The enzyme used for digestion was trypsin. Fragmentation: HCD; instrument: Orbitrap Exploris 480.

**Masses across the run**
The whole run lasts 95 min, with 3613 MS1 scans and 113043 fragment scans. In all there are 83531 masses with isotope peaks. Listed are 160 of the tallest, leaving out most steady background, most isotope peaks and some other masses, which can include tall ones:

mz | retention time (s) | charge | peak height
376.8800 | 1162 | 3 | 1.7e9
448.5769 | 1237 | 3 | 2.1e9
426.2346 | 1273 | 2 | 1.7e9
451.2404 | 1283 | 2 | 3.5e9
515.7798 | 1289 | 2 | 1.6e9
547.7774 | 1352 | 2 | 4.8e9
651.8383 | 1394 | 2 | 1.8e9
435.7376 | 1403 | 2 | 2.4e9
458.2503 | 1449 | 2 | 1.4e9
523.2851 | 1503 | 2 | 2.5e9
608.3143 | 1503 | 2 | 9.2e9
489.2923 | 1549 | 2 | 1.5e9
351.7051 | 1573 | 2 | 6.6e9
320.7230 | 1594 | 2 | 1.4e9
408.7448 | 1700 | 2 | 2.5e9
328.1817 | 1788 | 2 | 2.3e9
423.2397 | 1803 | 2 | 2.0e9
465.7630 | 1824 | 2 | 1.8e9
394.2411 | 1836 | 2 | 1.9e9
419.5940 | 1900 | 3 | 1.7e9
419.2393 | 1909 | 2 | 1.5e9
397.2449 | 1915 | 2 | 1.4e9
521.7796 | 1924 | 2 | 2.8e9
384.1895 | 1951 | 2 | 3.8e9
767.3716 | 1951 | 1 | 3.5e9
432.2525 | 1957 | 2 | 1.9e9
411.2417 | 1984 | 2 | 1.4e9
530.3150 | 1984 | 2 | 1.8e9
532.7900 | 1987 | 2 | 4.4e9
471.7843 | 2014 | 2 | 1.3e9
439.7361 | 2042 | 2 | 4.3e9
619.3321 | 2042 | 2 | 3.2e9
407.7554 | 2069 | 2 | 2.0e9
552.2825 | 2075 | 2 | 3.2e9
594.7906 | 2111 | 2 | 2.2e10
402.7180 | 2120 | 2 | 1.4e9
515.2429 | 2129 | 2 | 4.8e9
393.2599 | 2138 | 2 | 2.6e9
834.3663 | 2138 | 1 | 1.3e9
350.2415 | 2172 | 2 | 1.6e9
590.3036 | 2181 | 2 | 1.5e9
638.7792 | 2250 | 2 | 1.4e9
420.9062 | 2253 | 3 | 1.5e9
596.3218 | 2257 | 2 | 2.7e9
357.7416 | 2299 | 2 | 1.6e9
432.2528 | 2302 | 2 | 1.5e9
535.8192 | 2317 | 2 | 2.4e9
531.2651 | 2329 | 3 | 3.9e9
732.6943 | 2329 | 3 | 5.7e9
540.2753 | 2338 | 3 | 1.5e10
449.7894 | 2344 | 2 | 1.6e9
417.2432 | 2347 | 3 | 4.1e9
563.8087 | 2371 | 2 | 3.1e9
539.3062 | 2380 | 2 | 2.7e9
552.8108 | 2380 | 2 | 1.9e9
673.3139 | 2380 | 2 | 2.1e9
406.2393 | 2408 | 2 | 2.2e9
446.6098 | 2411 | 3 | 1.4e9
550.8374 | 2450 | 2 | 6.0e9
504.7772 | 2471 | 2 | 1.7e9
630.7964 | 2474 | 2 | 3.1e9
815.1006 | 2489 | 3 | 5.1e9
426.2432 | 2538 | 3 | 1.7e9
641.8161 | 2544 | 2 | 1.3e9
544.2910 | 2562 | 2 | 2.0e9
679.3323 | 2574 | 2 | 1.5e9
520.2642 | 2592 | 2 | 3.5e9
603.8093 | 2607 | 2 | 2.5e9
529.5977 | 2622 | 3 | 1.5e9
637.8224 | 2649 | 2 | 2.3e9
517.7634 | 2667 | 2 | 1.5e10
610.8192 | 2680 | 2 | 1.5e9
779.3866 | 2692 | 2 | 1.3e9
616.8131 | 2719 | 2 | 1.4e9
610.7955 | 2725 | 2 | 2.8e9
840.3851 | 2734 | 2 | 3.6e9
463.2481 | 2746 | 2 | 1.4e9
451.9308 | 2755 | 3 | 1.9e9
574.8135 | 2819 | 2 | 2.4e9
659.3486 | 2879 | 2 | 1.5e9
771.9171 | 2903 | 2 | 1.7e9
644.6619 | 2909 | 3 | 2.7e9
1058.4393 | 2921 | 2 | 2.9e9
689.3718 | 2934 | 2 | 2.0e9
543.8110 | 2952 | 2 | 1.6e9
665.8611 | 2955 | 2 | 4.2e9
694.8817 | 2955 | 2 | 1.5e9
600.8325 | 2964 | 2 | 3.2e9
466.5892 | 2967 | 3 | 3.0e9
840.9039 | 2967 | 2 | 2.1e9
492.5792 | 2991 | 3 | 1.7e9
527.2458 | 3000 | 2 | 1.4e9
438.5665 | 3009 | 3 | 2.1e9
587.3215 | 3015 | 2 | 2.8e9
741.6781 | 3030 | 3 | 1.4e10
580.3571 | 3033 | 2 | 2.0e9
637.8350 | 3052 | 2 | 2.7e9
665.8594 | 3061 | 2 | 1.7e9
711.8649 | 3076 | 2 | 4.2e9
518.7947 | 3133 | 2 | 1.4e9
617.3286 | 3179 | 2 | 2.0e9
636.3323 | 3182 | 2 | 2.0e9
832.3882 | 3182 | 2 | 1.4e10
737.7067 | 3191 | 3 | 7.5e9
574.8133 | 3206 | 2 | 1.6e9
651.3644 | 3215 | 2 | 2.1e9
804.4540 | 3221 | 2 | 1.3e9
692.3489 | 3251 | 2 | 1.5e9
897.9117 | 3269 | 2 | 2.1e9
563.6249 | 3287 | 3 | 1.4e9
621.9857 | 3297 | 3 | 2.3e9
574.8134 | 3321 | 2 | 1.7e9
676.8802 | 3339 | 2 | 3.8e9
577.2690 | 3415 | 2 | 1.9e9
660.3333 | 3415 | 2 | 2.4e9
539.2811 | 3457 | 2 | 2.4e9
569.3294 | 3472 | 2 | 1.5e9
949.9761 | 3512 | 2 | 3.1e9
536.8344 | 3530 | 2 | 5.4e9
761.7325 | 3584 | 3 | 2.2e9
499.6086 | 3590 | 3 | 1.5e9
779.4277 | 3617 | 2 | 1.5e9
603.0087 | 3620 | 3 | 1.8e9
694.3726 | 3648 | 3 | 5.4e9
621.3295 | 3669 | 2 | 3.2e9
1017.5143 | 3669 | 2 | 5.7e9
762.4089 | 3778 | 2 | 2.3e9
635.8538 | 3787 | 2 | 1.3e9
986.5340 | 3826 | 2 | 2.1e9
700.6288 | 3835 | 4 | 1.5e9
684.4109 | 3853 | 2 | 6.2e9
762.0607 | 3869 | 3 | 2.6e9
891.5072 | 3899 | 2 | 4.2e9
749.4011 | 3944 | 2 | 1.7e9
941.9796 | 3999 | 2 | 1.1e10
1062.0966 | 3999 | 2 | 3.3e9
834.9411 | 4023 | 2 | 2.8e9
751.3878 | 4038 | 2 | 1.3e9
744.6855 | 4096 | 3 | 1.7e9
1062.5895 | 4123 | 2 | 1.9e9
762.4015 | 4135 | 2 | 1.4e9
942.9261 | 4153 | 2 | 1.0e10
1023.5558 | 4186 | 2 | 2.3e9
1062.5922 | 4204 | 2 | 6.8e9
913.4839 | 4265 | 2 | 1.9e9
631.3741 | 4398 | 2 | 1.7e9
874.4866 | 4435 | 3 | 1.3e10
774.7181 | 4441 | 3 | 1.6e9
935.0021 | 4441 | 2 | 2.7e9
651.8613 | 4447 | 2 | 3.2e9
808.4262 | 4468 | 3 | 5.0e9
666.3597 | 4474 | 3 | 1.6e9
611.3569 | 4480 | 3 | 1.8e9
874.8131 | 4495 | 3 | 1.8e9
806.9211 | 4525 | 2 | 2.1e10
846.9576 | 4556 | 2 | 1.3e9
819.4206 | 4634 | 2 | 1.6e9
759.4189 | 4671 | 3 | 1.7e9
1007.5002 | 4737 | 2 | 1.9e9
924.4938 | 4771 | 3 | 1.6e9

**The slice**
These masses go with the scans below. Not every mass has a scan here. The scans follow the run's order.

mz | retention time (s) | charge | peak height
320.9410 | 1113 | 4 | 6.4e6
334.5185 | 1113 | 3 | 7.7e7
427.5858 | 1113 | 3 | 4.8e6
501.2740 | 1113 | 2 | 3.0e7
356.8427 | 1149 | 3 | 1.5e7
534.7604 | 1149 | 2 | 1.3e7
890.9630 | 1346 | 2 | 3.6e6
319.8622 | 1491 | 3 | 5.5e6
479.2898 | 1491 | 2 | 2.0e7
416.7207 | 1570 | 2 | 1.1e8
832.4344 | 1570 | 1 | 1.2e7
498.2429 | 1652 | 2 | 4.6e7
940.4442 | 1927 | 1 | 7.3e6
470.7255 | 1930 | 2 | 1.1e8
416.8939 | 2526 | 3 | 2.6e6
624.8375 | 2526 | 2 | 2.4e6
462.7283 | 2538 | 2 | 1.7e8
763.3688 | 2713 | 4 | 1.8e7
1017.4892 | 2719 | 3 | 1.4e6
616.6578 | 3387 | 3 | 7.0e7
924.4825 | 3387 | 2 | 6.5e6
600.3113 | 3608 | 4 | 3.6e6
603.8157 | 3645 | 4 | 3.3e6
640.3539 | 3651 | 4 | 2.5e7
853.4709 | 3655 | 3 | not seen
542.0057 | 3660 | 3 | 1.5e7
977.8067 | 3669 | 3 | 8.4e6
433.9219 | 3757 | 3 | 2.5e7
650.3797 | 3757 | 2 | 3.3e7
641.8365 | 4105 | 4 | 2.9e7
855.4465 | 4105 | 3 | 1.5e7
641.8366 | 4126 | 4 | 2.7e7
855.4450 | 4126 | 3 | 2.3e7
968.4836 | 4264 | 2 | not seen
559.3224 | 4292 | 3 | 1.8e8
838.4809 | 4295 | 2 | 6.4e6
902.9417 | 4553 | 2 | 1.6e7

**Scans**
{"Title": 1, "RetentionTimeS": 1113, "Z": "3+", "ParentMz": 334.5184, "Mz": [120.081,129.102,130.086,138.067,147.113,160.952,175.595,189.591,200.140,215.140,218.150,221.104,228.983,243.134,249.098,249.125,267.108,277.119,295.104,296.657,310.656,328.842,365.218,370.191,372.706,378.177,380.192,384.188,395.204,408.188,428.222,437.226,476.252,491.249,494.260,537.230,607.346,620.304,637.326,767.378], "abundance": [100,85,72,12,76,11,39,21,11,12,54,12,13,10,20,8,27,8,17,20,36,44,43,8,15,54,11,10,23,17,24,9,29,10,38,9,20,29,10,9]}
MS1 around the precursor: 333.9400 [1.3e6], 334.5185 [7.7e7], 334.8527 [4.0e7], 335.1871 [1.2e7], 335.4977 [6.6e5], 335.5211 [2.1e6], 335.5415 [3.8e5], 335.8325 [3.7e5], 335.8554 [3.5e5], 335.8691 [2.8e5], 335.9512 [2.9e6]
Leading candidate: KEHLEFAK
Confidence: 0.99
Assignments: 147.113 [y1], 218.150 [y2], 365.218 [y3], 494.260 [y4], 607.346 [y5], 372.706 [y6²⁺], 437.226 [y7²⁺], 395.204 [b3], 637.326 [b5], 428.222 [b7²⁺], 129.102 [y1-H2O], 130.086 [y1-NH3], 200.140 [y2-H2O], 476.252 [y4-H2O], 378.177 [b3-NH3], 189.591 [b3-NH3²⁺], 620.304 [b5-NH3], 310.656 [b5-NH3²⁺], 767.378 [b6-NH3], 384.188 [b6-NH3²⁺], 328.842 [p-NH3³⁺], 215.140 [int(LE-CO)], 243.134 [int(LE)], 249.098 [int(EH-H2O)], 249.125 [int(EF-CO)], 267.108 [int(EH)], 277.119 [int(EF)], 380.192 [int(EHL)], 120.081 [imm F]

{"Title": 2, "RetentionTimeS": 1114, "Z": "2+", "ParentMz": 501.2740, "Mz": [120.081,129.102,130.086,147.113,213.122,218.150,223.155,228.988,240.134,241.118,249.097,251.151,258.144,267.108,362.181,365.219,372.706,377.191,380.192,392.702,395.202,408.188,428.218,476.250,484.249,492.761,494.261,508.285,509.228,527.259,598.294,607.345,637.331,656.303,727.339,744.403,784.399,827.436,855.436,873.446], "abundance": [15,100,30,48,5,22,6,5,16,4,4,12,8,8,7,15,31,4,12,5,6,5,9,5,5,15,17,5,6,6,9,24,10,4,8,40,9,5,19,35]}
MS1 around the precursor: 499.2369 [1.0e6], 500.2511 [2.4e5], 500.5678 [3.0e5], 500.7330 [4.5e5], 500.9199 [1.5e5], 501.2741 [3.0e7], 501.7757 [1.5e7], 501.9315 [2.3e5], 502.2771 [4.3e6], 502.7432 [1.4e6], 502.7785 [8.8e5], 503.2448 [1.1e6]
Same neutral mass as scan 1, in a different charge state and at about the same time. The peaks in common include that scan's b5, b7²⁺, y1, y2, y3, y4, y5 and y6²⁺.
Leading candidate: KEHLEFAK
Confidence: 0.99
Assignments: 147.113 [y1], 218.150 [y2], 365.219 [y3], 494.261 [y4], 607.345 [y5], 744.403 [y6], 372.706 [y6²⁺], 873.446 [y7], 258.144 [b2], 395.202 [b3], 508.285 [b4], 637.331 [b5], 784.399 [b6], 392.702 [b6²⁺], 855.436 [b7], 428.218 [b7²⁺], 129.102 [y1-H2O], 130.086 [y1-NH3], 476.250 [y4-H2O], 240.134 [b2-H2O], 241.118 [b2-NH3], 377.191 [b3-H2O], 827.436 [a7], 492.761 [p-NH3²⁺], 223.155 [int(HL-CO)], 249.097 [int(EH-H2O)], 251.151 [int(HL)], 267.108 [int(EH)], 362.181 [int(EHL-H2O)], 380.192 [int(EHL)], 527.259 [int(HLEF)], 120.081 [imm F]

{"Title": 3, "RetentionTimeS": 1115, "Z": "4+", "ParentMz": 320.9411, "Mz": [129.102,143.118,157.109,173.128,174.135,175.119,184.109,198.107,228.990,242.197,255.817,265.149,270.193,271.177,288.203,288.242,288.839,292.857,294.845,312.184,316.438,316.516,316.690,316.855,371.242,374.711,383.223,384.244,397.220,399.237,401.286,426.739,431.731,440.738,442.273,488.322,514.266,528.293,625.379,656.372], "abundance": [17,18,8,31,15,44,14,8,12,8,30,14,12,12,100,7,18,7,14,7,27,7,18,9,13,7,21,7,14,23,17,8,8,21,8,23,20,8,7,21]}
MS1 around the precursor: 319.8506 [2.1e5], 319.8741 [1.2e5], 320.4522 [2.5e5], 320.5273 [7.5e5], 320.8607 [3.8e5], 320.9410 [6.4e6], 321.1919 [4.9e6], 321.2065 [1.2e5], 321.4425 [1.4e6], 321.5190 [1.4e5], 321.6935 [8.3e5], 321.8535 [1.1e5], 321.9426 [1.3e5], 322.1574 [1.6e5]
Leading candidate: RIEDK[Methyl]HSILR
Confidence: 0.80
Close rivals: RIED[Methyl]KHSILR (0.10)
Assignments under the best match: 175.119 [y1], 288.203 [y2], 401.286 [y3], 488.322 [y4], 625.379 [y5], 384.244 [y6²⁺], 294.845 [y7³⁺], 270.193 [b2], 399.237 [b3], 514.266 [b4], 656.372 [b5], 397.220 [b6²⁺], 265.149 [b6³⁺], 440.738 [b7²⁺], 157.109 [y1-H2O], 271.177 [y2-NH3], 431.731 [b7-H2O²⁺], 242.197 [a2], 371.242 [a3], 316.438 [p-H2O⁴⁺], 316.690 [p-NH3⁴⁺]

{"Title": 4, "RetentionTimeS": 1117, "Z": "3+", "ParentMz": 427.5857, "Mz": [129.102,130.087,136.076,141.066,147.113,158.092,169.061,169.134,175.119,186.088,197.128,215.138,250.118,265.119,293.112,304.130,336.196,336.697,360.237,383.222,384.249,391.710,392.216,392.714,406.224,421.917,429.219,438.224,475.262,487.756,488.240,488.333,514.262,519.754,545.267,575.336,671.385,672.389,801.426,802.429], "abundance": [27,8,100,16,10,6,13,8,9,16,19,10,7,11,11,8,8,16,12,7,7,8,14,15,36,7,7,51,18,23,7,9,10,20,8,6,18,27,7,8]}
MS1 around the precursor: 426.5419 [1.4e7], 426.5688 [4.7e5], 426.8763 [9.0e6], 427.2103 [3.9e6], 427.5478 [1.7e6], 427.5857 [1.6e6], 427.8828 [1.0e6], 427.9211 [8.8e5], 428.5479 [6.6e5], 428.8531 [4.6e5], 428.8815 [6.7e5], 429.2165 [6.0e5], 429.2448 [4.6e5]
Leading candidate: none found

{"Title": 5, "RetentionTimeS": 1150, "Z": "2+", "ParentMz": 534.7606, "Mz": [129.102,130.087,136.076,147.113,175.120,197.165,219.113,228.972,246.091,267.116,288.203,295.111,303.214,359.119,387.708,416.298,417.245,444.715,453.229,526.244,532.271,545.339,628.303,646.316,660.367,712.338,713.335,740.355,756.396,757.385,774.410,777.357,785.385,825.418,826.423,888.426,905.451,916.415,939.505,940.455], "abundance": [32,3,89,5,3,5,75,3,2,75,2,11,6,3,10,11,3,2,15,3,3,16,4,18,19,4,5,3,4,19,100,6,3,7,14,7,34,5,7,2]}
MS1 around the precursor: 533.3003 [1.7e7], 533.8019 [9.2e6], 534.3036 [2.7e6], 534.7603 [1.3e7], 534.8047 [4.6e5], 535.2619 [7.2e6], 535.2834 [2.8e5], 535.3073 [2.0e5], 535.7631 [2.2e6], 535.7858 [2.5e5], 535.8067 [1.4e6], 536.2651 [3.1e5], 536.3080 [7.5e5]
Leading candidate: YMNDEIRK
Confidence: 0.99
Assignments: 147.113 [y1], 303.214 [y2], 416.298 [y3], 545.339 [y4], 660.367 [y5], 774.410 [y6], 387.708 [y6²⁺], 905.451 [y7], 453.229 [y7²⁺], 295.111 [b2], 129.102 [y1-H2O], 130.087 [y1-NH3], 756.396 [y6-H2O], 757.385 [y6-NH3], 888.426 [y7-NH3], 444.715 [y7-NH3²⁺], 267.116 [a2], 526.244 [p-NH3²⁺], 246.091 [int(MN)], 359.119 [int(NDE)], 136.076 [imm Y]

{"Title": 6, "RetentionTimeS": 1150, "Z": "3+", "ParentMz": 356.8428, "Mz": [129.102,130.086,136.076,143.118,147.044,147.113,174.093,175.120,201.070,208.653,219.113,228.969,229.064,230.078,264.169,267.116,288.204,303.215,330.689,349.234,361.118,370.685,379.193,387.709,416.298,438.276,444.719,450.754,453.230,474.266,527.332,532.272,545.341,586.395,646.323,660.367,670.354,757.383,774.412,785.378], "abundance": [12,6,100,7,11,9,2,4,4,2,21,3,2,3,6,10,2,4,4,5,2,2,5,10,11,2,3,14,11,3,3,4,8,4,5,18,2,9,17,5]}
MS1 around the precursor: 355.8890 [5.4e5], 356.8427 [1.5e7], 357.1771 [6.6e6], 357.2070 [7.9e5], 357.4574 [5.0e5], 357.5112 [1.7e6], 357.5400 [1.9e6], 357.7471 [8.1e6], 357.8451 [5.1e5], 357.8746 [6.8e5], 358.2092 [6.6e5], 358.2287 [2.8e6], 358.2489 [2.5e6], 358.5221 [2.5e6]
The same neutral mass as scan 5, in a different charge state and at about the same time. The peaks in common include that scan's y1, y2, y3, y4, y5, y6, y6²⁺ and y7²⁺.
Leading candidate: YMNDEIRK
Confidence: 0.99
Assignments: 147.113 [y1], 303.215 [y2], 416.298 [y3], 208.653 [y3²⁺], 545.341 [y4], 660.367 [y5], 330.689 [y5²⁺], 774.412 [y6], 387.709 [y6²⁺], 453.230 [y7²⁺], 129.102 [y1-H2O], 130.086 [y1-NH3], 527.332 [y4-H2O], 264.169 [y4-H2O²⁺], 757.383 [y6-NH3], 379.193 [y6-NH3²⁺], 444.719 [y7-NH3²⁺], 267.116 [a2], 230.078 [int(ND)], 361.118 [int(MND)], 136.076 [imm Y]

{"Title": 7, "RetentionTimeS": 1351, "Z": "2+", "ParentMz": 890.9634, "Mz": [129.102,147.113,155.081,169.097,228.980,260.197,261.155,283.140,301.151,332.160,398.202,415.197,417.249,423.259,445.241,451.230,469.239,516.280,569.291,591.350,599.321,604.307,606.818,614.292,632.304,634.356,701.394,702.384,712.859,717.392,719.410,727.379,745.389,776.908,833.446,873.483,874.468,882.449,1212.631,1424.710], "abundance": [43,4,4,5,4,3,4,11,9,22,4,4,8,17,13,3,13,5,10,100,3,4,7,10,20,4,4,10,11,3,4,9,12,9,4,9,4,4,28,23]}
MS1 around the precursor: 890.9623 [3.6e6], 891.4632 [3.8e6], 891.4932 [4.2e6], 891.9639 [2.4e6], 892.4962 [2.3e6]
Leading candidate: DIKPDPEAGRQEAINK
Confidence: 0.99
Assignments: 147.113 [y1], 261.155 [y2], 702.384 [y6], 1212.631 [y11], 606.818 [y11²⁺], 1424.710 [y13], 712.859 [y13²⁺], 776.908 [y14²⁺], 833.446 [y15²⁺], 569.291 [b5], 604.307 [b11²⁺], 129.102 [y1-H2O], 882.449 [p-NH3²⁺]

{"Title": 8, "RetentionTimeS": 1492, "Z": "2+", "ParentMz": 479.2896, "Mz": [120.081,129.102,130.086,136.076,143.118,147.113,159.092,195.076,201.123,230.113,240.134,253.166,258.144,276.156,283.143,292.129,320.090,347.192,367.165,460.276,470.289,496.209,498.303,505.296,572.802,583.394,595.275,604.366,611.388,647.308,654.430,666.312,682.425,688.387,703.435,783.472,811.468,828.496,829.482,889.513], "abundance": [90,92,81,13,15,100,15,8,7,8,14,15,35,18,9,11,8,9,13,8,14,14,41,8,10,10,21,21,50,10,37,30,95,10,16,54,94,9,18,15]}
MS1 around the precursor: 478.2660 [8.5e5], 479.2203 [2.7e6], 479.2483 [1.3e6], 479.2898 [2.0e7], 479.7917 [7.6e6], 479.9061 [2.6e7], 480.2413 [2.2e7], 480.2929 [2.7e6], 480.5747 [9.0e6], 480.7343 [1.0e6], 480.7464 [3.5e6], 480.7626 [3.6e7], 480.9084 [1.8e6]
Leading candidate: KLANAIAEK
Confidence: 0.99
Assignments: 147.113 [y1], 276.156 [y2], 347.192 [y3], 460.276 [y4], 829.482 [y8], 498.303 [b5], 611.388 [b6], 682.425 [b7], 811.468 [b8], 129.102 [y1-H2O], 130.086 [y1-NH3], 258.144 [y2-H2O], 583.394 [a6], 654.430 [a7], 783.472 [a8], 470.289 [p-H2O²⁺]

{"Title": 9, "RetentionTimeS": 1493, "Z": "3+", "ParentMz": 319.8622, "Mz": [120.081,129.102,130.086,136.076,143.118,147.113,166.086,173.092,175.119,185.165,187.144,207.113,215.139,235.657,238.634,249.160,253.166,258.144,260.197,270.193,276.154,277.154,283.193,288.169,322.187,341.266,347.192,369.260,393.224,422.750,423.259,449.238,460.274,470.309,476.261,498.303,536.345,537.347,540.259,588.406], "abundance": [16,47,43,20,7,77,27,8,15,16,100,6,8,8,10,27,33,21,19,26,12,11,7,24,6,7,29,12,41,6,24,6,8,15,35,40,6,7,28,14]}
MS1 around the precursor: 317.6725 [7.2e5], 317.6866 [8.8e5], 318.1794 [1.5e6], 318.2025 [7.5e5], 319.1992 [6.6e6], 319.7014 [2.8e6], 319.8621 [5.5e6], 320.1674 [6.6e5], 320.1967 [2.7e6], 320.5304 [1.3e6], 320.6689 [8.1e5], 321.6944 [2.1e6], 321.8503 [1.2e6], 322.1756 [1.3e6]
Same neutral mass as scan 8, at another charge and at about the same time. Shared peaks include that scan's b5, y1, y2, y3 and y4.
Leading candidate: KLANAIAEK
Confidence: 0.99
Assignments: 147.113 [y1], 276.154 [y2], 347.192 [y3], 460.274 [y4], 498.303 [b5], 129.102 [y1-H2O], 130.086 [y1-NH3], 258.144 [y2-H2O], 470.309 [a5]

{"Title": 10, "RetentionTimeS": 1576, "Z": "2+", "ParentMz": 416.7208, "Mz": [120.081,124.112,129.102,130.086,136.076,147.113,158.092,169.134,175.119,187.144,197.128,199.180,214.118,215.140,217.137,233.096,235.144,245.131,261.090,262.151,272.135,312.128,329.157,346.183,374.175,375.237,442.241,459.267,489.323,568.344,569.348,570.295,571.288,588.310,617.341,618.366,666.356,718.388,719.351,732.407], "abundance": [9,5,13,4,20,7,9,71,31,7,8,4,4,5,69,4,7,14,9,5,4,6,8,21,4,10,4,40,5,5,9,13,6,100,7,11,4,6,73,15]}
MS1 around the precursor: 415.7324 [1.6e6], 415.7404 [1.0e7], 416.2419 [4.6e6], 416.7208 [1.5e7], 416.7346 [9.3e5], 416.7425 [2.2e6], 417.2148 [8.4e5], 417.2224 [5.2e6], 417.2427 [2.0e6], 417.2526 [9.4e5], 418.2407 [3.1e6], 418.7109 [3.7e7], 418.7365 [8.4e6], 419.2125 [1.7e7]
Leading candidate: IMEIGNR
Confidence: 0.98
Assignments: 175.119 [y1], 346.183 [y3], 459.267 [y4], 588.310 [y5], 719.351 [y6], 245.131 [b2], 374.175 [b3], 158.092 [y1-NH3], 272.135 [y2-NH3], 329.157 [y3-NH3], 442.241 [y4-NH3], 570.295 [y5-H2O], 571.288 [y5-NH3], 217.137 [a2], 233.096 [int(ME-CO)], 261.090 [int(ME)]

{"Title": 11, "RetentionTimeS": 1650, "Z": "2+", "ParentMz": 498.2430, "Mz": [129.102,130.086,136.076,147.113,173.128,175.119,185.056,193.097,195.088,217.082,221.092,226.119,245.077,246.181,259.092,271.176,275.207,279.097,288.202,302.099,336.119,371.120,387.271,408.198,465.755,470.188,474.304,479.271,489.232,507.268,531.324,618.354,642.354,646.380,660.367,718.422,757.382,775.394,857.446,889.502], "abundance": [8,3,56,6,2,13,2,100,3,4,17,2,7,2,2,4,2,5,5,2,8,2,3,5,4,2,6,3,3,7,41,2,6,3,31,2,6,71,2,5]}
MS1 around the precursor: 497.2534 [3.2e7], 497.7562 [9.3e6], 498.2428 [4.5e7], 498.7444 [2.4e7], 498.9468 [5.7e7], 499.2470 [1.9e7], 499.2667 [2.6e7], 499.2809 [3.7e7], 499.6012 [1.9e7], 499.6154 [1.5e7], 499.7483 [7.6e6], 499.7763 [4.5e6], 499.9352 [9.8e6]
Leading candidate: GYDEGSVIR
Confidence: 0.98
Assignments: 175.119 [y1], 288.202 [y2], 387.271 [y3], 474.304 [y4], 531.324 [y5], 660.367 [y6], 775.394 [y7], 221.092 [b2], 336.119 [b3], 271.176 [y2-NH3], 642.354 [y6-H2O], 757.382 [y7-H2O], 193.097 [a2], 489.232 [p-H2O²⁺], 217.082 [int(DE-CO)], 245.077 [int(DE)], 279.097 [int(YD)], 302.099 [int(DEG)], 136.076 [imm Y]

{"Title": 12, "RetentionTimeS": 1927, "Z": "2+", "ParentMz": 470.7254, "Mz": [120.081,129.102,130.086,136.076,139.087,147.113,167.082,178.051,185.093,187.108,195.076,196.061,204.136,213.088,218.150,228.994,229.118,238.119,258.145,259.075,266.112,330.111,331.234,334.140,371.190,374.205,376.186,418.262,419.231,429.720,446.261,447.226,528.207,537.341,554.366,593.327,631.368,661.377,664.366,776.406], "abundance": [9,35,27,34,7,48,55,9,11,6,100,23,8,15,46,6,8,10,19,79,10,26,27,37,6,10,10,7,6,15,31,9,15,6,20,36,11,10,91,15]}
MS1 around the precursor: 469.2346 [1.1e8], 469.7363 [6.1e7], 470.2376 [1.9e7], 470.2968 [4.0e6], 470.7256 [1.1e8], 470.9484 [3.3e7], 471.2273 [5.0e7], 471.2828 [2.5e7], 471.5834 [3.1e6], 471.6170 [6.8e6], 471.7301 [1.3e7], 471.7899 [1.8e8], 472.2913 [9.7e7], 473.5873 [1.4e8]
Leading candidate: EM[Oxidation]AFDLAK
Confidence: 0.99
Assignments: 147.113 [y1], 218.150 [y2], 331.234 [y3], 446.261 [y4], 593.327 [y5], 664.366 [y6], 129.102 [y1-H2O], 130.086 [y1-NH3], 213.088 [b2-CH4SO], 259.075 [b2-H2O], 330.111 [b3-H2O], 229.118 [int(DL)], 334.140 [int(AFD)], 376.186 [int(FDL)], 447.226 [int(AFDL)], 120.081 [imm F]

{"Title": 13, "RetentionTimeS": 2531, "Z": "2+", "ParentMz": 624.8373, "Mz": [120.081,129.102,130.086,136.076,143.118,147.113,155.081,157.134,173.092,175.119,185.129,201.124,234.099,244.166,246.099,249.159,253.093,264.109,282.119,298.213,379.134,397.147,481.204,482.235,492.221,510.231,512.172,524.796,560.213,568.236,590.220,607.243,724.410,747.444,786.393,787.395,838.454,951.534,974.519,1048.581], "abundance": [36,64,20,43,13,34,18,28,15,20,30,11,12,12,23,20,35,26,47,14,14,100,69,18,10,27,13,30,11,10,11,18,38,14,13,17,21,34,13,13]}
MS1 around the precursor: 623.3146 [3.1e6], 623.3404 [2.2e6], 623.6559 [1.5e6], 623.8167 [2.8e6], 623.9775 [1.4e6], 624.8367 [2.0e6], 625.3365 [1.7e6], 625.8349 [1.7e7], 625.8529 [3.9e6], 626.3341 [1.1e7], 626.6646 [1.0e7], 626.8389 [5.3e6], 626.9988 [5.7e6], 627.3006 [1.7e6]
Leading candidate: EAPGFLLDMKK
Confidence: 0.90
Assignments: 147.113 [y1], 747.444 [y6], 951.534 [y8], 1048.581 [y9], 524.796 [y9²⁺], 129.102 [y1-H2O], 130.086 [y1-NH3], 173.092 [a2], 120.081 [imm F]

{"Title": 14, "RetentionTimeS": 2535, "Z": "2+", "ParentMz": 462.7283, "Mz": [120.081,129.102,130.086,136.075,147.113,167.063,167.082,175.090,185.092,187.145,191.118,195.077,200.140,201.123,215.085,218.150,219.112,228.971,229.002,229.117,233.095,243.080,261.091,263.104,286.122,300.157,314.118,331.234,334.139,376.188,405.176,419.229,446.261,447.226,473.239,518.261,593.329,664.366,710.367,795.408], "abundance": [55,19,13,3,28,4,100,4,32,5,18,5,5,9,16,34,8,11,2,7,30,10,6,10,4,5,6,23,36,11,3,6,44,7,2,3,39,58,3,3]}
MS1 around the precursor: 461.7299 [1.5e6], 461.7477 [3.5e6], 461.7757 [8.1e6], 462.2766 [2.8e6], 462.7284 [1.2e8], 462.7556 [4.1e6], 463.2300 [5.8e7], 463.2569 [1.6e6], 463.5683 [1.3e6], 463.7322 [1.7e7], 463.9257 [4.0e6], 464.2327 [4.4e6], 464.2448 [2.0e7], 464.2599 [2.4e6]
Against scan 12, the neutral mass is about 15.99 Da lighter. The peaks in common include scan 12's y1, y2, y3, y4, y5 and y6.
Leading candidate: EMAFDLAK
Confidence: 0.99
Assignments: 147.113 [y1], 218.150 [y2], 331.234 [y3], 446.261 [y4], 593.329 [y5], 664.366 [y6], 795.408 [y7], 261.091 [b2], 129.102 [y1-H2O], 130.086 [y1-NH3], 200.140 [y2-H2O], 201.123 [y2-NH3], 243.080 [b2-H2O], 314.118 [b3-H2O], 233.095 [a2], 191.118 [int(AF-CO)], 219.112 [int(AF)], 229.117 [int(DL)], 263.104 [int(FD)], 300.157 [int(DLA)], 334.139 [int(AFD)], 376.188 [int(FDL)], 447.226 [int(AFDL)], 120.081 [imm F]

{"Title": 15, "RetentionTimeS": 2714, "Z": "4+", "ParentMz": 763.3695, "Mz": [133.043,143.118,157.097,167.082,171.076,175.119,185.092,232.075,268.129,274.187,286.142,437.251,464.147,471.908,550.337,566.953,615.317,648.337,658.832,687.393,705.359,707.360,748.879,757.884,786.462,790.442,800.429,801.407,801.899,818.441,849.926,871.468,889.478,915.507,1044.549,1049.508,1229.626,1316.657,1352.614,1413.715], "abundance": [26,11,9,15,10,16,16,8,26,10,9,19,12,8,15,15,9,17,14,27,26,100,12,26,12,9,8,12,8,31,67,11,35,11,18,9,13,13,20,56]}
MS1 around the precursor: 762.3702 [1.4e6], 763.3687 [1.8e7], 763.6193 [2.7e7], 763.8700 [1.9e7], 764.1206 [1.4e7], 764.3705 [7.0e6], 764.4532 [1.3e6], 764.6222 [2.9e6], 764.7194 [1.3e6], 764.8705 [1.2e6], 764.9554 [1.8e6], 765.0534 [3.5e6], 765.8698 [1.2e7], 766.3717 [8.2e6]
Leading candidate: EK[Methyl]GYGVGLAC[Carbamidomethyl]STDPSTPSGQEEVHLYVR
Confidence: 0.65
Close rivals: E[Methyl]KGYGVGLAC[Carbamidomethyl]STDPSTPSGQEEVHLYVR (0.20)
Assignments under the best match: 175.119 [y1], 274.187 [y2], 437.251 [y3], 550.337 [y4], 687.393 [y5], 786.462 [y6], 915.507 [y7], 1044.549 [y8], 1229.626 [y10], 615.317 [y10²⁺], 1316.657 [y11], 658.832 [y11²⁺], 1413.715 [y12], 707.360 [y12²⁺], 471.908 [y12³⁺], 757.884 [y13²⁺], 801.407 [y14²⁺], 849.926 [y15²⁺], 566.953 [y15³⁺], 648.337 [b6], 705.359 [b7], 818.441 [b8], 889.478 [b9], 1049.508 [b10], 1352.614 [b13], 748.879 [y13-H2O²⁺], 800.429 [b8-H2O], 871.468 [b9-H2O], 790.442 [a8], 157.097 [int(GV)], 167.082 [int(PS-H2O)], 185.092 [int(PS)], 232.075 [int(AC[Carbamidomethyl])], 268.129 [int(PST-H2O)], 286.142 [int(PST)], 464.147 [int(C[Carbamidomethyl]STD)], 133.043 [imm C(cam)]

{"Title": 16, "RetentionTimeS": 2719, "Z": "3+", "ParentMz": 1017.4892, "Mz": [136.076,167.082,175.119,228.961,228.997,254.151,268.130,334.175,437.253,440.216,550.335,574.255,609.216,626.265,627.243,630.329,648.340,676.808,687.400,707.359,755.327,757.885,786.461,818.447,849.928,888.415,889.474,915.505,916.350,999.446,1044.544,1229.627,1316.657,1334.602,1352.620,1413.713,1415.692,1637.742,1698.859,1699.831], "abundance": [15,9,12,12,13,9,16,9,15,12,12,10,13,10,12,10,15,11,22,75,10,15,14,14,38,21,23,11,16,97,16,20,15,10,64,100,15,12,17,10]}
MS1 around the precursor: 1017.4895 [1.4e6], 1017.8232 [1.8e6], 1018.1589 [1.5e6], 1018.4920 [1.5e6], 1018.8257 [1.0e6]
Leading candidate: EK[Methyl]GYGVGLAC[Carbamidomethyl]STDPSTPSGQEEVHLYVR
Confidence: 0.65
Close rivals: E[Methyl]KGYGVGLAC[Carbamidomethyl]STDPSTPSGQEEVHLYVR (0.20)
Assignments under the best match: 175.119 [y1], 437.253 [y3], 550.335 [y4], 687.400 [y5], 786.461 [y6], 915.505 [y7], 1044.544 [y8], 1229.627 [y10], 1316.657 [y11], 1413.713 [y12], 707.359 [y12²⁺], 757.885 [y13²⁺], 1698.859 [y15], 849.928 [y15²⁺], 648.340 [b6], 818.447 [b8], 889.474 [b9], 1352.620 [b13], 676.808 [b13²⁺], 1637.742 [b16], 254.151 [b2-H2O], 630.329 [b6-H2O], 1334.602 [b13-H2O], 136.076 [imm Y]

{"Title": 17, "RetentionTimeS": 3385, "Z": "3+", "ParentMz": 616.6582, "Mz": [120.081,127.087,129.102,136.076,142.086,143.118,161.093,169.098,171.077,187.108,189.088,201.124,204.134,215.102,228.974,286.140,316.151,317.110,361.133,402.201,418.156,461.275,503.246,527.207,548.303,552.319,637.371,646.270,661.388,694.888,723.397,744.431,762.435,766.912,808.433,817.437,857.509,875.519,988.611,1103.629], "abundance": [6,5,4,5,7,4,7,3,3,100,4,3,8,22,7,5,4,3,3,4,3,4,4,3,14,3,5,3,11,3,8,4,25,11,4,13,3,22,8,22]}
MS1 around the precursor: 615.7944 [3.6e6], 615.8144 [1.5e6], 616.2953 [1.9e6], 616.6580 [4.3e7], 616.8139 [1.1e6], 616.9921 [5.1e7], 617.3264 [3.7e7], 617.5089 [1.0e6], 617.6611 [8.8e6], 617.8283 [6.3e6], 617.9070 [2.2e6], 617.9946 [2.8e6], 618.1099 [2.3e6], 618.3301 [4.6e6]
Leading candidate: DVTSGDGIDILTISK[Methyl]DGK
Confidence: 0.55
Close rivals: DVTSGDGIDILTISKD[Methyl]GK (0.35)
Assignments under the best match: 204.134 [y2], 461.275 [y4], 548.303 [y5], 661.388 [y6], 762.435 [y7], 875.519 [y8], 988.611 [y9], 1103.629 [y10], 552.319 [y10²⁺], 637.371 [y12²⁺], 694.888 [y13²⁺], 723.397 [y14²⁺], 766.912 [y15²⁺], 817.437 [y16²⁺], 215.102 [b2], 316.151 [b3], 129.102 [y1-H2O], 744.431 [y7-H2O], 857.509 [y8-H2O], 808.433 [y16-H2O²⁺], 187.108 [a2], 161.093 [int(TS-CO)], 171.077 [int(TS-H2O)], 189.088 [int(TS)], 201.124 [int(VT)], 286.140 [int(DGI)], 317.110 [int(SGDG)], 361.133 [int(TSGD)], 402.201 [int(SK[Methyl]DG)]

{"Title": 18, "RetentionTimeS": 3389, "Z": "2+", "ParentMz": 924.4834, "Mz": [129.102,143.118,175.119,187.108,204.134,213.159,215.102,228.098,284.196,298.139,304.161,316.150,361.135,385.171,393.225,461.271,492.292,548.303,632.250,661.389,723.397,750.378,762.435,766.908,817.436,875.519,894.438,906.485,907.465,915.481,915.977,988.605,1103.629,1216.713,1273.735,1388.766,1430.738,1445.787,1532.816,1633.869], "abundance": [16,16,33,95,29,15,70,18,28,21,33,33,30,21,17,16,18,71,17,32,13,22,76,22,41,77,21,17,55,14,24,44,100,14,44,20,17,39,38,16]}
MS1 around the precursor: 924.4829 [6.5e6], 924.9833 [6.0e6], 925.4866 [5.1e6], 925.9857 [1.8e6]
Leading candidate: DVTSGDGIDILTISK[Methyl]DGK
Confidence: 0.55
Close rivals: DVTSGDGIDILTISKD[Methyl]GK (0.35)
Assignments under the best match: 204.134 [y2], 461.271 [y4], 548.303 [y5], 661.389 [y6], 762.435 [y7], 875.519 [y8], 988.605 [y9], 1103.629 [y10], 1216.713 [y11], 1273.735 [y12], 1388.766 [y13], 1445.787 [y14], 723.397 [y14²⁺], 1532.816 [y15], 766.908 [y15²⁺], 1633.869 [y16], 817.436 [y16²⁺], 215.102 [b2], 316.150 [b3], 632.250 [b7], 129.102 [y1-H2O], 298.139 [b3-H2O], 385.171 [b4-H2O], 187.108 [a2], 915.481 [p-H2O²⁺], 915.977 [p-NH3²⁺], 361.135 [int(TSGD)]

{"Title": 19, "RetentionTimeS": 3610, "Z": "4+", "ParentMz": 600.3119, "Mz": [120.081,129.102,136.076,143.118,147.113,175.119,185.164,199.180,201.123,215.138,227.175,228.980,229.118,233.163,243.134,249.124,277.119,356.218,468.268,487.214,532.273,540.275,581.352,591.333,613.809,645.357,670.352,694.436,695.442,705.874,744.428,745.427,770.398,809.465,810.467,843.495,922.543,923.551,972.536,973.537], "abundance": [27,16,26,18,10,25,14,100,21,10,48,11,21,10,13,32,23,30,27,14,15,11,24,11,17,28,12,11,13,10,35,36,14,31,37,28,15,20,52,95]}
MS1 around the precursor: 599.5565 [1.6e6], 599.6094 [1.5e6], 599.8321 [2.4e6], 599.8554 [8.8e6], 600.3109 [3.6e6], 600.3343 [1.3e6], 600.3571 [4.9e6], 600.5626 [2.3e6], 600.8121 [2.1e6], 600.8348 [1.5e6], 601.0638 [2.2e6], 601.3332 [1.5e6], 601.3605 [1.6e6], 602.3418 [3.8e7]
Leading candidate: ILEDTRHDVFLAEVVGKVDQD
Confidence: 0.75
Assignments: 227.175 [b2], 356.218 [b3], 540.275 [b9²⁺], 613.809 [b10²⁺], 670.352 [b11²⁺], 705.874 [b12²⁺], 770.398 [b13²⁺], 199.180 [a2], 120.081 [imm F]

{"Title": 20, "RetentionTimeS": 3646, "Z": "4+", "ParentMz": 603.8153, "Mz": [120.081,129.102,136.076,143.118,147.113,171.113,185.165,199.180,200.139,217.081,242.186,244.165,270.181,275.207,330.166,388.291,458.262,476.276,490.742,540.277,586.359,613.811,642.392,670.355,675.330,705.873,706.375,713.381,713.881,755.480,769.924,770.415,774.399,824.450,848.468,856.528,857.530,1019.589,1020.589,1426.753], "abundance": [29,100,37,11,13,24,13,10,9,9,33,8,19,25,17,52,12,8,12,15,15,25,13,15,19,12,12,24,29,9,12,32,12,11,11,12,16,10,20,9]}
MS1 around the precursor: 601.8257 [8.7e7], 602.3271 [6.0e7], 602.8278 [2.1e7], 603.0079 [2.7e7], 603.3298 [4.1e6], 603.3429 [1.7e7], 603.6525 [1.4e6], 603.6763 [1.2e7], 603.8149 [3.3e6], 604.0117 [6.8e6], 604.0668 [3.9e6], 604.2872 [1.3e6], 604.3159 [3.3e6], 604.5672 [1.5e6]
Leading candidate: ILEDTRHDVFLAEVVGK[Methyl]VDQD
Confidence: 0.15
Close rivals: ILEDTRHDVFLAEVVGKVDQD[Methyl] (0.10); ILEDTRHDVFLAEVVGKVD[Methyl]QD (0.10)
Assignments under the best match: 675.330 [y6], 774.399 [y7], 490.742 [b8²⁺], 540.277 [b9²⁺], 613.811 [b10²⁺], 670.355 [b11²⁺], 705.873 [b12²⁺], 199.180 [a2], 120.081 [imm F], 706.375 [b12²⁺ isotope]

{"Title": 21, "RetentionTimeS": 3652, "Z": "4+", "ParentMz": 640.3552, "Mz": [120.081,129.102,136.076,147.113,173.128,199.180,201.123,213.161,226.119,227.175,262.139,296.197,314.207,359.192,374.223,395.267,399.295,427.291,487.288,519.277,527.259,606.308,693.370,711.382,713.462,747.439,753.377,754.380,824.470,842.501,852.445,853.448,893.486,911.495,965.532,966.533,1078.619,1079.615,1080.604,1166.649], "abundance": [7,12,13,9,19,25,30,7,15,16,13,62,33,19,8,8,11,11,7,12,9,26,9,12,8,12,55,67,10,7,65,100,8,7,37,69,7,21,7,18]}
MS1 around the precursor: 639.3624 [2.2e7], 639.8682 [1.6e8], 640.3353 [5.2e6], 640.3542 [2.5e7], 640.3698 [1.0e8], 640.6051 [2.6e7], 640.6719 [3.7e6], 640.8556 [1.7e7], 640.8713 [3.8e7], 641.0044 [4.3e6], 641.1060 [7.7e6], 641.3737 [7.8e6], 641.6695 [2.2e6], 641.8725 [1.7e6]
Leading candidate: EFLHLAISPQQGGPQLELVKPEK
Confidence: 0.90
Assignments: 147.113 [y1], 713.462 [y6], 842.501 [y7], 527.259 [b4], 711.382 [b6], 824.470 [b7], 911.495 [b8], 129.102 [y1-H2O], 693.370 [b6-H2O], 893.486 [b8-H2O], 120.081 [imm F]
Apparently also in the isolation window: LSIIVFSGTVDK [z=2] - 201.123 [b2], 262.139 [y2], 314.207 [b3], 427.291 [b4], 519.277 [y5], 606.308 [y6], 753.377 [y7], 852.445 [y8], 965.532 [y9], 1078.619 [y10]

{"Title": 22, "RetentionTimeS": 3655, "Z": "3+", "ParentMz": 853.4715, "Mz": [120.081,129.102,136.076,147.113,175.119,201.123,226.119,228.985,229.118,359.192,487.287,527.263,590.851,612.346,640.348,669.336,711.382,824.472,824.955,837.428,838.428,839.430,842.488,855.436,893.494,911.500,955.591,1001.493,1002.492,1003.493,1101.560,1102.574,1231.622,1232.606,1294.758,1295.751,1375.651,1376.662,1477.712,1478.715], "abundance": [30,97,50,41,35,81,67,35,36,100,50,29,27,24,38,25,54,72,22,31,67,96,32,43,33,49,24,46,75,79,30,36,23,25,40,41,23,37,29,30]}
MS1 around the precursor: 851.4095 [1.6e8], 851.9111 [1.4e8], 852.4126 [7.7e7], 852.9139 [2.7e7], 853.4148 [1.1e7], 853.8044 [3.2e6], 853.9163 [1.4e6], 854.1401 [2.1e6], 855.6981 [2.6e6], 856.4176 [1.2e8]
Same neutral mass as scan 21, in a different charge state and at about the same time. Recurring here: scan 21's b4, b6, b7, b8, y1 and y7.
Leading candidate: EFLHLAISPQQGGPQLELVKPEK
Confidence: 0.90
Assignments: 147.113 [y1], 842.488 [y7], 955.591 [y8], 590.851 [y10²⁺], 1294.758 [y12], 527.263 [b4], 640.348 [b5], 711.382 [b6], 824.472 [b7], 911.500 [b8], 129.102 [y1-H2O], 893.494 [b8-H2O], 120.081 [imm F], 1295.751 [y12 isotope]

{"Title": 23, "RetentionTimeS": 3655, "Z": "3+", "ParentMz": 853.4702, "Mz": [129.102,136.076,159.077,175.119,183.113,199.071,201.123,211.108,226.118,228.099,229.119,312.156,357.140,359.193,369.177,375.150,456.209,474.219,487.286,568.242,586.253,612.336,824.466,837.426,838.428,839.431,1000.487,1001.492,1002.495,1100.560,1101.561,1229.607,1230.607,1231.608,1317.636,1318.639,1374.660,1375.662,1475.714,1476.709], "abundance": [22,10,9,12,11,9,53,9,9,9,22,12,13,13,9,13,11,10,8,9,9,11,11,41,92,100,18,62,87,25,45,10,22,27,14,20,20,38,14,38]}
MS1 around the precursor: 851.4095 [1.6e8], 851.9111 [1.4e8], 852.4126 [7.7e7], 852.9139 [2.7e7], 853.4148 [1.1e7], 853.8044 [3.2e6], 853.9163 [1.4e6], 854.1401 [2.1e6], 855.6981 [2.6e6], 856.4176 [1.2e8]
Leading candidate: EFLHLAISPQQGGPQLELVKPEK
Confidence: 0.50
Assignments: 824.466 [b7], 129.102 [y1-H2O]

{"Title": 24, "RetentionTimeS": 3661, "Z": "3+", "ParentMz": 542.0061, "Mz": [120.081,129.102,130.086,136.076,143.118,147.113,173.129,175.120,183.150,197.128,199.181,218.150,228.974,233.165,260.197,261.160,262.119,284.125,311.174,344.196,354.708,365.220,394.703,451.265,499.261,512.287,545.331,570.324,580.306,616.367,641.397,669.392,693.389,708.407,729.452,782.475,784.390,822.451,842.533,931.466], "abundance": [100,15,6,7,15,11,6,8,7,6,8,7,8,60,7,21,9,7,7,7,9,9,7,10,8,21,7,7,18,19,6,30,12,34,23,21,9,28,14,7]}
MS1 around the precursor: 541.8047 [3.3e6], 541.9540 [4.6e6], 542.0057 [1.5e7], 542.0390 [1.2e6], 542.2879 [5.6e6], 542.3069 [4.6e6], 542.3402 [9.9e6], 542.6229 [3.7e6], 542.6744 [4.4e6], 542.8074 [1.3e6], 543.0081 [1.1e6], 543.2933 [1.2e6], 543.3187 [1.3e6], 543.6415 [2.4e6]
Leading candidate: SVKPGSIILLADGLIK
Confidence: 0.90
Assignments: 147.113 [y1], 260.197 [y2], 545.331 [y5], 616.367 [y6], 729.452 [y7], 842.533 [y8], 669.392 [b7], 782.475 [b8], 129.102 [y1-H2O], 130.086 [y1-NH3], 451.265 [b5-H2O], 641.397 [a7]

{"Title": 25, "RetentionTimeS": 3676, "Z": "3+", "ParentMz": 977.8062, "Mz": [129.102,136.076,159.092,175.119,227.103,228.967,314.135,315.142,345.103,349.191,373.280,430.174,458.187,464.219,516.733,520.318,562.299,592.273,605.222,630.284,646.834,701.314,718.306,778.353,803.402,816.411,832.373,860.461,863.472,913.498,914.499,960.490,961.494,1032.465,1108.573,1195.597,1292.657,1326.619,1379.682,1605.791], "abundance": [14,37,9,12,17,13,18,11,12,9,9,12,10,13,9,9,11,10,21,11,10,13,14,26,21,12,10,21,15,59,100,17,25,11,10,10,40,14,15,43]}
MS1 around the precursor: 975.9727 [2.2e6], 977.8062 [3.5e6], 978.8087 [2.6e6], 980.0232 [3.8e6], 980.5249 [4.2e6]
Leading candidate: no confident match

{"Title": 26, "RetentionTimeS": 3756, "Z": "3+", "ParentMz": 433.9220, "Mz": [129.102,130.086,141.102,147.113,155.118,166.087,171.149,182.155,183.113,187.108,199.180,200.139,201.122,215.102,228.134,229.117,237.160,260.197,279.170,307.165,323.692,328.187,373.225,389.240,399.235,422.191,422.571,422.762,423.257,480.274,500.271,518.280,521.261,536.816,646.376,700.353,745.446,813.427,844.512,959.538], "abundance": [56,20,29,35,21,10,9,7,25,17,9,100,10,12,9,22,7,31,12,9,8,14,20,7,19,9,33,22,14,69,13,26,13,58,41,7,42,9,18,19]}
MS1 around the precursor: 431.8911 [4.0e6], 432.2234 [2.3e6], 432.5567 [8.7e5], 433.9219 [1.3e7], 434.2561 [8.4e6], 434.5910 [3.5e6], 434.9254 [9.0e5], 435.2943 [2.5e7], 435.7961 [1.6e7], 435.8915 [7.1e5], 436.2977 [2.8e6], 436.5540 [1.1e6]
Leading candidate: NILDVVKEELK
Confidence: 0.99
Assignments: 147.113 [y1], 260.197 [y2], 389.240 [y3], 518.280 [y4], 646.376 [y5], 323.692 [y5²⁺], 745.446 [y6], 373.225 [y6²⁺], 844.512 [y7], 422.762 [y7²⁺], 959.538 [y8], 480.274 [y8²⁺], 536.816 [y9²⁺], 228.134 [b2], 129.102 [y1-H2O], 130.086 [y1-NH3], 500.271 [y4-H2O], 200.139 [a2], 187.108 [int(DV-CO)], 201.122 [int(LD-CO)], 215.102 [int(DV)], 229.117 [int(LD)], 328.187 [int(LDV)]

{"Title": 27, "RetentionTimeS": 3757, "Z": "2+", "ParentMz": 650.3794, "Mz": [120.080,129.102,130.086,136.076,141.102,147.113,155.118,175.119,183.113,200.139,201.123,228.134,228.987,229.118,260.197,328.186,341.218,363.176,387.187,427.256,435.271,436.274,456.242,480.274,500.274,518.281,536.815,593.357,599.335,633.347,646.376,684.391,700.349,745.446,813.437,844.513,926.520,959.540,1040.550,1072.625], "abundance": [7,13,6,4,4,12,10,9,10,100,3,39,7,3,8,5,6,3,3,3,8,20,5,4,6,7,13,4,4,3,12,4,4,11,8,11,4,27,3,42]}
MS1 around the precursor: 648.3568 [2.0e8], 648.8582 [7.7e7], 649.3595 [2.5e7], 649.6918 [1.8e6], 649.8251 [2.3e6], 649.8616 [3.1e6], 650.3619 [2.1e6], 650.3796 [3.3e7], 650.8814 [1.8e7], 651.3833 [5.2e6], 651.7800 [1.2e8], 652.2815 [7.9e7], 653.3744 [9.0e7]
Same neutral mass as scan 26, in a different charge state and at about the same time. Shared peaks include that scan's y2, y4, y5, y6, y7, y8, y8²⁺ and y9²⁺.
Leading candidate: NILDVVKEELK
Confidence: 0.99
Assignments: 147.113 [y1], 260.197 [y2], 518.281 [y4], 646.376 [y5], 745.446 [y6], 844.513 [y7], 959.540 [y8], 480.274 [y8²⁺], 1072.625 [y9], 536.815 [y9²⁺], 593.357 [y10²⁺], 228.134 [b2], 341.218 [b3], 456.242 [b4], 129.102 [y1-H2O], 130.086 [y1-NH3], 500.274 [y4-H2O], 200.139 [a2], 201.123 [int(LD-CO)], 229.118 [int(LD)], 328.186 [int(LDV)], 387.187 [int(KEE)], 427.256 [int(LDVV)]

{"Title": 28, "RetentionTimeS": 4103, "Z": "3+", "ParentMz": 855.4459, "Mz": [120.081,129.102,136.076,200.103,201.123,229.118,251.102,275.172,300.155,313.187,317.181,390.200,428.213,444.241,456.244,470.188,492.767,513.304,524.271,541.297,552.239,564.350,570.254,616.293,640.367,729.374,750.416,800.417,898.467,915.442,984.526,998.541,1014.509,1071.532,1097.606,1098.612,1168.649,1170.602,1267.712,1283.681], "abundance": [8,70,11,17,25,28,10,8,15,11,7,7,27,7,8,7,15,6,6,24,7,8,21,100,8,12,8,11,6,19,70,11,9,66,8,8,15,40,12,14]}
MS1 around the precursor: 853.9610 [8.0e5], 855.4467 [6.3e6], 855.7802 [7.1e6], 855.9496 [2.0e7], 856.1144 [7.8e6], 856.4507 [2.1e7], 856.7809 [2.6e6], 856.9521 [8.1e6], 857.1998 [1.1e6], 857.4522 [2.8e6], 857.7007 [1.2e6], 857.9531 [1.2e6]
Leading candidate: DYKYPVGLMDVIAIPHADLYLR at M+2
Confidence: 0.90
Assignments: 564.350 [y4], 750.416 [y6], 444.241 [y7²⁺], 984.526 [y8], 492.767 [y8²⁺], 1097.606 [y9], 1168.649 [y10], 570.254 [b4], 898.467 [b16-NH3²⁺], 251.102 [a2], 300.155 [int(ADL)], 136.076 [imm Y], 1098.612 [y9 isotope]

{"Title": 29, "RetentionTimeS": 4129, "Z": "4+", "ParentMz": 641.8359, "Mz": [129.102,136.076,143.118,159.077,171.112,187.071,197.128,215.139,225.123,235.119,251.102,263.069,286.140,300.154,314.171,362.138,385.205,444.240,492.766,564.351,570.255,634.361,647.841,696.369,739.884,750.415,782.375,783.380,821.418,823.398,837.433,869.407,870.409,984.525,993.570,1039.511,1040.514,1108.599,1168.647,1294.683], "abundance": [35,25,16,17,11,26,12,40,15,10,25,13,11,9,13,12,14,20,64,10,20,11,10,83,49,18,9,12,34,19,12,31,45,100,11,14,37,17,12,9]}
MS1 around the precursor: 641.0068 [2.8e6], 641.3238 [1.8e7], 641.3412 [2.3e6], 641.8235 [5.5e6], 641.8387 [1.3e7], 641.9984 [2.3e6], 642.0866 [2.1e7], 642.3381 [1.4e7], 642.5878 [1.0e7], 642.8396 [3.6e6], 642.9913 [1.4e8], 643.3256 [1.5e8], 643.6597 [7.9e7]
Leading candidate: DYKYPVGLMDVIAIPHADLYLR at M+2
Confidence: 0.90
Assignments: 564.351 [y4], 750.415 [y6], 444.240 [y7²⁺], 984.525 [y8], 492.766 [y8²⁺], 1168.647 [y10], 570.255 [b4], 823.398 [b7], 251.102 [a2], 300.154 [int(ADL)], 136.076 [imm Y]

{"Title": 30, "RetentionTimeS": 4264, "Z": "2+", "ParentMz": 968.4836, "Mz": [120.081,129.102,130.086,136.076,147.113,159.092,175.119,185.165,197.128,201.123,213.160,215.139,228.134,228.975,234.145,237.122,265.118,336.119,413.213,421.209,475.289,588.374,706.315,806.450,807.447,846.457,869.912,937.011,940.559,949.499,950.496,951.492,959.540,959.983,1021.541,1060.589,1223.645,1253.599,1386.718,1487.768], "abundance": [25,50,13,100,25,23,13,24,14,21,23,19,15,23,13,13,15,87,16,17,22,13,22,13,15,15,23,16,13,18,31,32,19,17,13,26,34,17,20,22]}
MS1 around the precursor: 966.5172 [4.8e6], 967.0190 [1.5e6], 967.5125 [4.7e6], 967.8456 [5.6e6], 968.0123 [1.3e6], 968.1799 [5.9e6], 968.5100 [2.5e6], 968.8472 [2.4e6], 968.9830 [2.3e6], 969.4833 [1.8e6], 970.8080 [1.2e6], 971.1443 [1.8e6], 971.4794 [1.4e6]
Leading candidate: YGDITYYTLEEINLTK
Confidence: 0.99
Assignments: 147.113 [y1], 475.289 [y4], 588.374 [y5], 846.457 [y7], 959.540 [y8], 1060.589 [y9], 1223.645 [y10], 1386.718 [y11], 1487.768 [y12], 336.119 [b3], 129.102 [y1-H2O], 130.086 [y1-NH3], 197.128 [int(IT-H2O)], 215.139 [int(IT)], 228.134 [int(IN)], 237.122 [int(TY-CO)], 265.118 [int(TY)], 136.076 [imm Y]

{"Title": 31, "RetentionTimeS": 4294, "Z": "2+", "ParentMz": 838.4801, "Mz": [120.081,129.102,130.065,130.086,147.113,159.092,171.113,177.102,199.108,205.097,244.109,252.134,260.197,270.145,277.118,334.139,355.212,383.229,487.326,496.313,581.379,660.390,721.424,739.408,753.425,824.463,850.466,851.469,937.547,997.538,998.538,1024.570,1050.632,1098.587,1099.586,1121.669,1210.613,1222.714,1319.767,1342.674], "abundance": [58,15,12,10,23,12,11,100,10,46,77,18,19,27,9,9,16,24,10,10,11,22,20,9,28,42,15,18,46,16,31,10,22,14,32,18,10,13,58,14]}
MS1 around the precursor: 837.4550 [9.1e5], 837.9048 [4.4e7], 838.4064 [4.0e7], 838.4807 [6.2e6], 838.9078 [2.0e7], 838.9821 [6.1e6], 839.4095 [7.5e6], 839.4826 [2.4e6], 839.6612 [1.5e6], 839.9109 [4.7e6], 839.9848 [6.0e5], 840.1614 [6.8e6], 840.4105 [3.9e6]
Leading candidate: WGIPTAILAGDLLHAK
Confidence: 0.99
Assignments: 147.113 [y1], 355.212 [y3], 581.379 [y5], 753.425 [y7], 824.463 [y8], 937.547 [y9], 1050.632 [y10], 1121.669 [y11], 1222.714 [y12], 1319.767 [y13], 660.390 [y13²⁺], 244.109 [b2], 739.408 [b7], 129.102 [y1-H2O], 130.086 [y1-NH3], 171.113 [int(GI)], 199.108 [int(PT)], 252.134 [int(PTA-H2O)], 270.145 [int(PTA)], 383.229 [int(IPTA)], 496.313 [int(PTAIL)], 159.092 [imm W]

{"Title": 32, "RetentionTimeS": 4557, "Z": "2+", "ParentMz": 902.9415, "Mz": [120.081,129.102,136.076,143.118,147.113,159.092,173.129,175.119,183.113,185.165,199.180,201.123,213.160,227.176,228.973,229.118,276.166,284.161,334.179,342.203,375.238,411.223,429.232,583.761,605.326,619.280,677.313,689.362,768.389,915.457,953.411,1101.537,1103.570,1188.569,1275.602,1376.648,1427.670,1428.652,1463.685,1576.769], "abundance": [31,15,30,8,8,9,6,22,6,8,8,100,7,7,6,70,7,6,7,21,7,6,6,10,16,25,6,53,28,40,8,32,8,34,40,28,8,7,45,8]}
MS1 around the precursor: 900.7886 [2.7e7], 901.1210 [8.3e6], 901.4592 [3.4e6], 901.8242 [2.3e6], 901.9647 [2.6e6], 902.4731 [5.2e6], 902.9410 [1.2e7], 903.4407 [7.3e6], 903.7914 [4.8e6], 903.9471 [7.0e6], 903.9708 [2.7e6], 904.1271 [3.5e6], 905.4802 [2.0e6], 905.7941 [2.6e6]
Leading candidate: DILSTSSWFYTEVTR
Confidence: 0.99
Assignments: 175.119 [y1], 276.166 [y2], 375.238 [y3], 605.326 [y5], 768.389 [y6], 915.457 [y7], 1101.537 [y8], 1188.569 [y9], 1275.602 [y10], 1376.648 [y11], 1463.685 [y12], 1576.769 [y13], 229.118 [b2], 342.203 [b3], 429.232 [b4], 411.223 [b4-H2O], 201.123 [a2], 199.180 [int(IL-CO)], 227.176 [int(IL)], 120.081 [imm F], 136.076 [imm Y], 159.092 [imm W]

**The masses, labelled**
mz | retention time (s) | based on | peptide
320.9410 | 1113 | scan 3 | RIEDK[Methyl]HSILR (site uncertain)
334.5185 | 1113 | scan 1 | KEHLEFAK
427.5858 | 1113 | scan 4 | unknown
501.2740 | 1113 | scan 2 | KEHLEFAK
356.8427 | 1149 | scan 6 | YMNDEIRK
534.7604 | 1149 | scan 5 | YMNDEIRK
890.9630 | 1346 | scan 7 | DIKPDPEAGRQEAINK
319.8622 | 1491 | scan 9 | KLANAIAEK
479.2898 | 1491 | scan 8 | KLANAIAEK
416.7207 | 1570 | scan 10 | IMEIGNR
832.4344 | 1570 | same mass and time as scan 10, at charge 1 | IMEIGNR
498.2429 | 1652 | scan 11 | GYDEGSVIR
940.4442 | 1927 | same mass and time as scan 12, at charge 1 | EM[Oxidation]AFDLAK
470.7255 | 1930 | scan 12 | EM[Oxidation]AFDLAK
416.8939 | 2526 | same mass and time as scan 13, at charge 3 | EAPGFLLDMKK
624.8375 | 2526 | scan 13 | EAPGFLLDMKK
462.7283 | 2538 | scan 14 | EMAFDLAK
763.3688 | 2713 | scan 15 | EK[Methyl]GYGVGLAC[Carbamidomethyl]STDPSTPSGQEEVHLYVR (site uncertain)
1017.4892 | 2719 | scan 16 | EK[Methyl]GYGVGLAC[Carbamidomethyl]STDPSTPSGQEEVHLYVR (site uncertain)
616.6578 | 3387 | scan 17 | DVTSGDGIDILTISK[Methyl]DGK (site uncertain)
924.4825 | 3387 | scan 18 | DVTSGDGIDILTISK[Methyl]DGK (site uncertain)
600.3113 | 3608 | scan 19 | ILEDTRHDVFLAEVVGKVDQD (uncertain)
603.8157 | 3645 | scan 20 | ILEDTRHDVFLAEVVGK[Methyl]VDQD (only a guess)
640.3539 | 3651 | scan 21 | EFLHLAISPQQGGPQLELVKPEK
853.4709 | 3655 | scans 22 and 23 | EFLHLAISPQQGGPQLELVKPEK
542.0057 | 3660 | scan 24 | SVKPGSIILLADGLIK
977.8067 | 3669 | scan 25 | unknown
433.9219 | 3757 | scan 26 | NILDVVKEELK
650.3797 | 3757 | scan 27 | NILDVVKEELK
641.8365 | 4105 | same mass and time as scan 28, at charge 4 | DYKYPVGLMDVIAIPHADLYLR at M+2
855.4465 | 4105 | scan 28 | DYKYPVGLMDVIAIPHADLYLR at M+2
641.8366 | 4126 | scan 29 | DYKYPVGLMDVIAIPHADLYLR at M+2
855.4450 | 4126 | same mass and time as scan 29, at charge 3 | DYKYPVGLMDVIAIPHADLYLR at M+2
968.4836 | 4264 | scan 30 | YGDITYYTLEEINLTK
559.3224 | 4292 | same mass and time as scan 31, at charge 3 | WGIPTAILAGDLLHAK
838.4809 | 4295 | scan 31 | WGIPTAILAGDLLHAK
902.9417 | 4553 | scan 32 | DILSTSSWFYTEVTR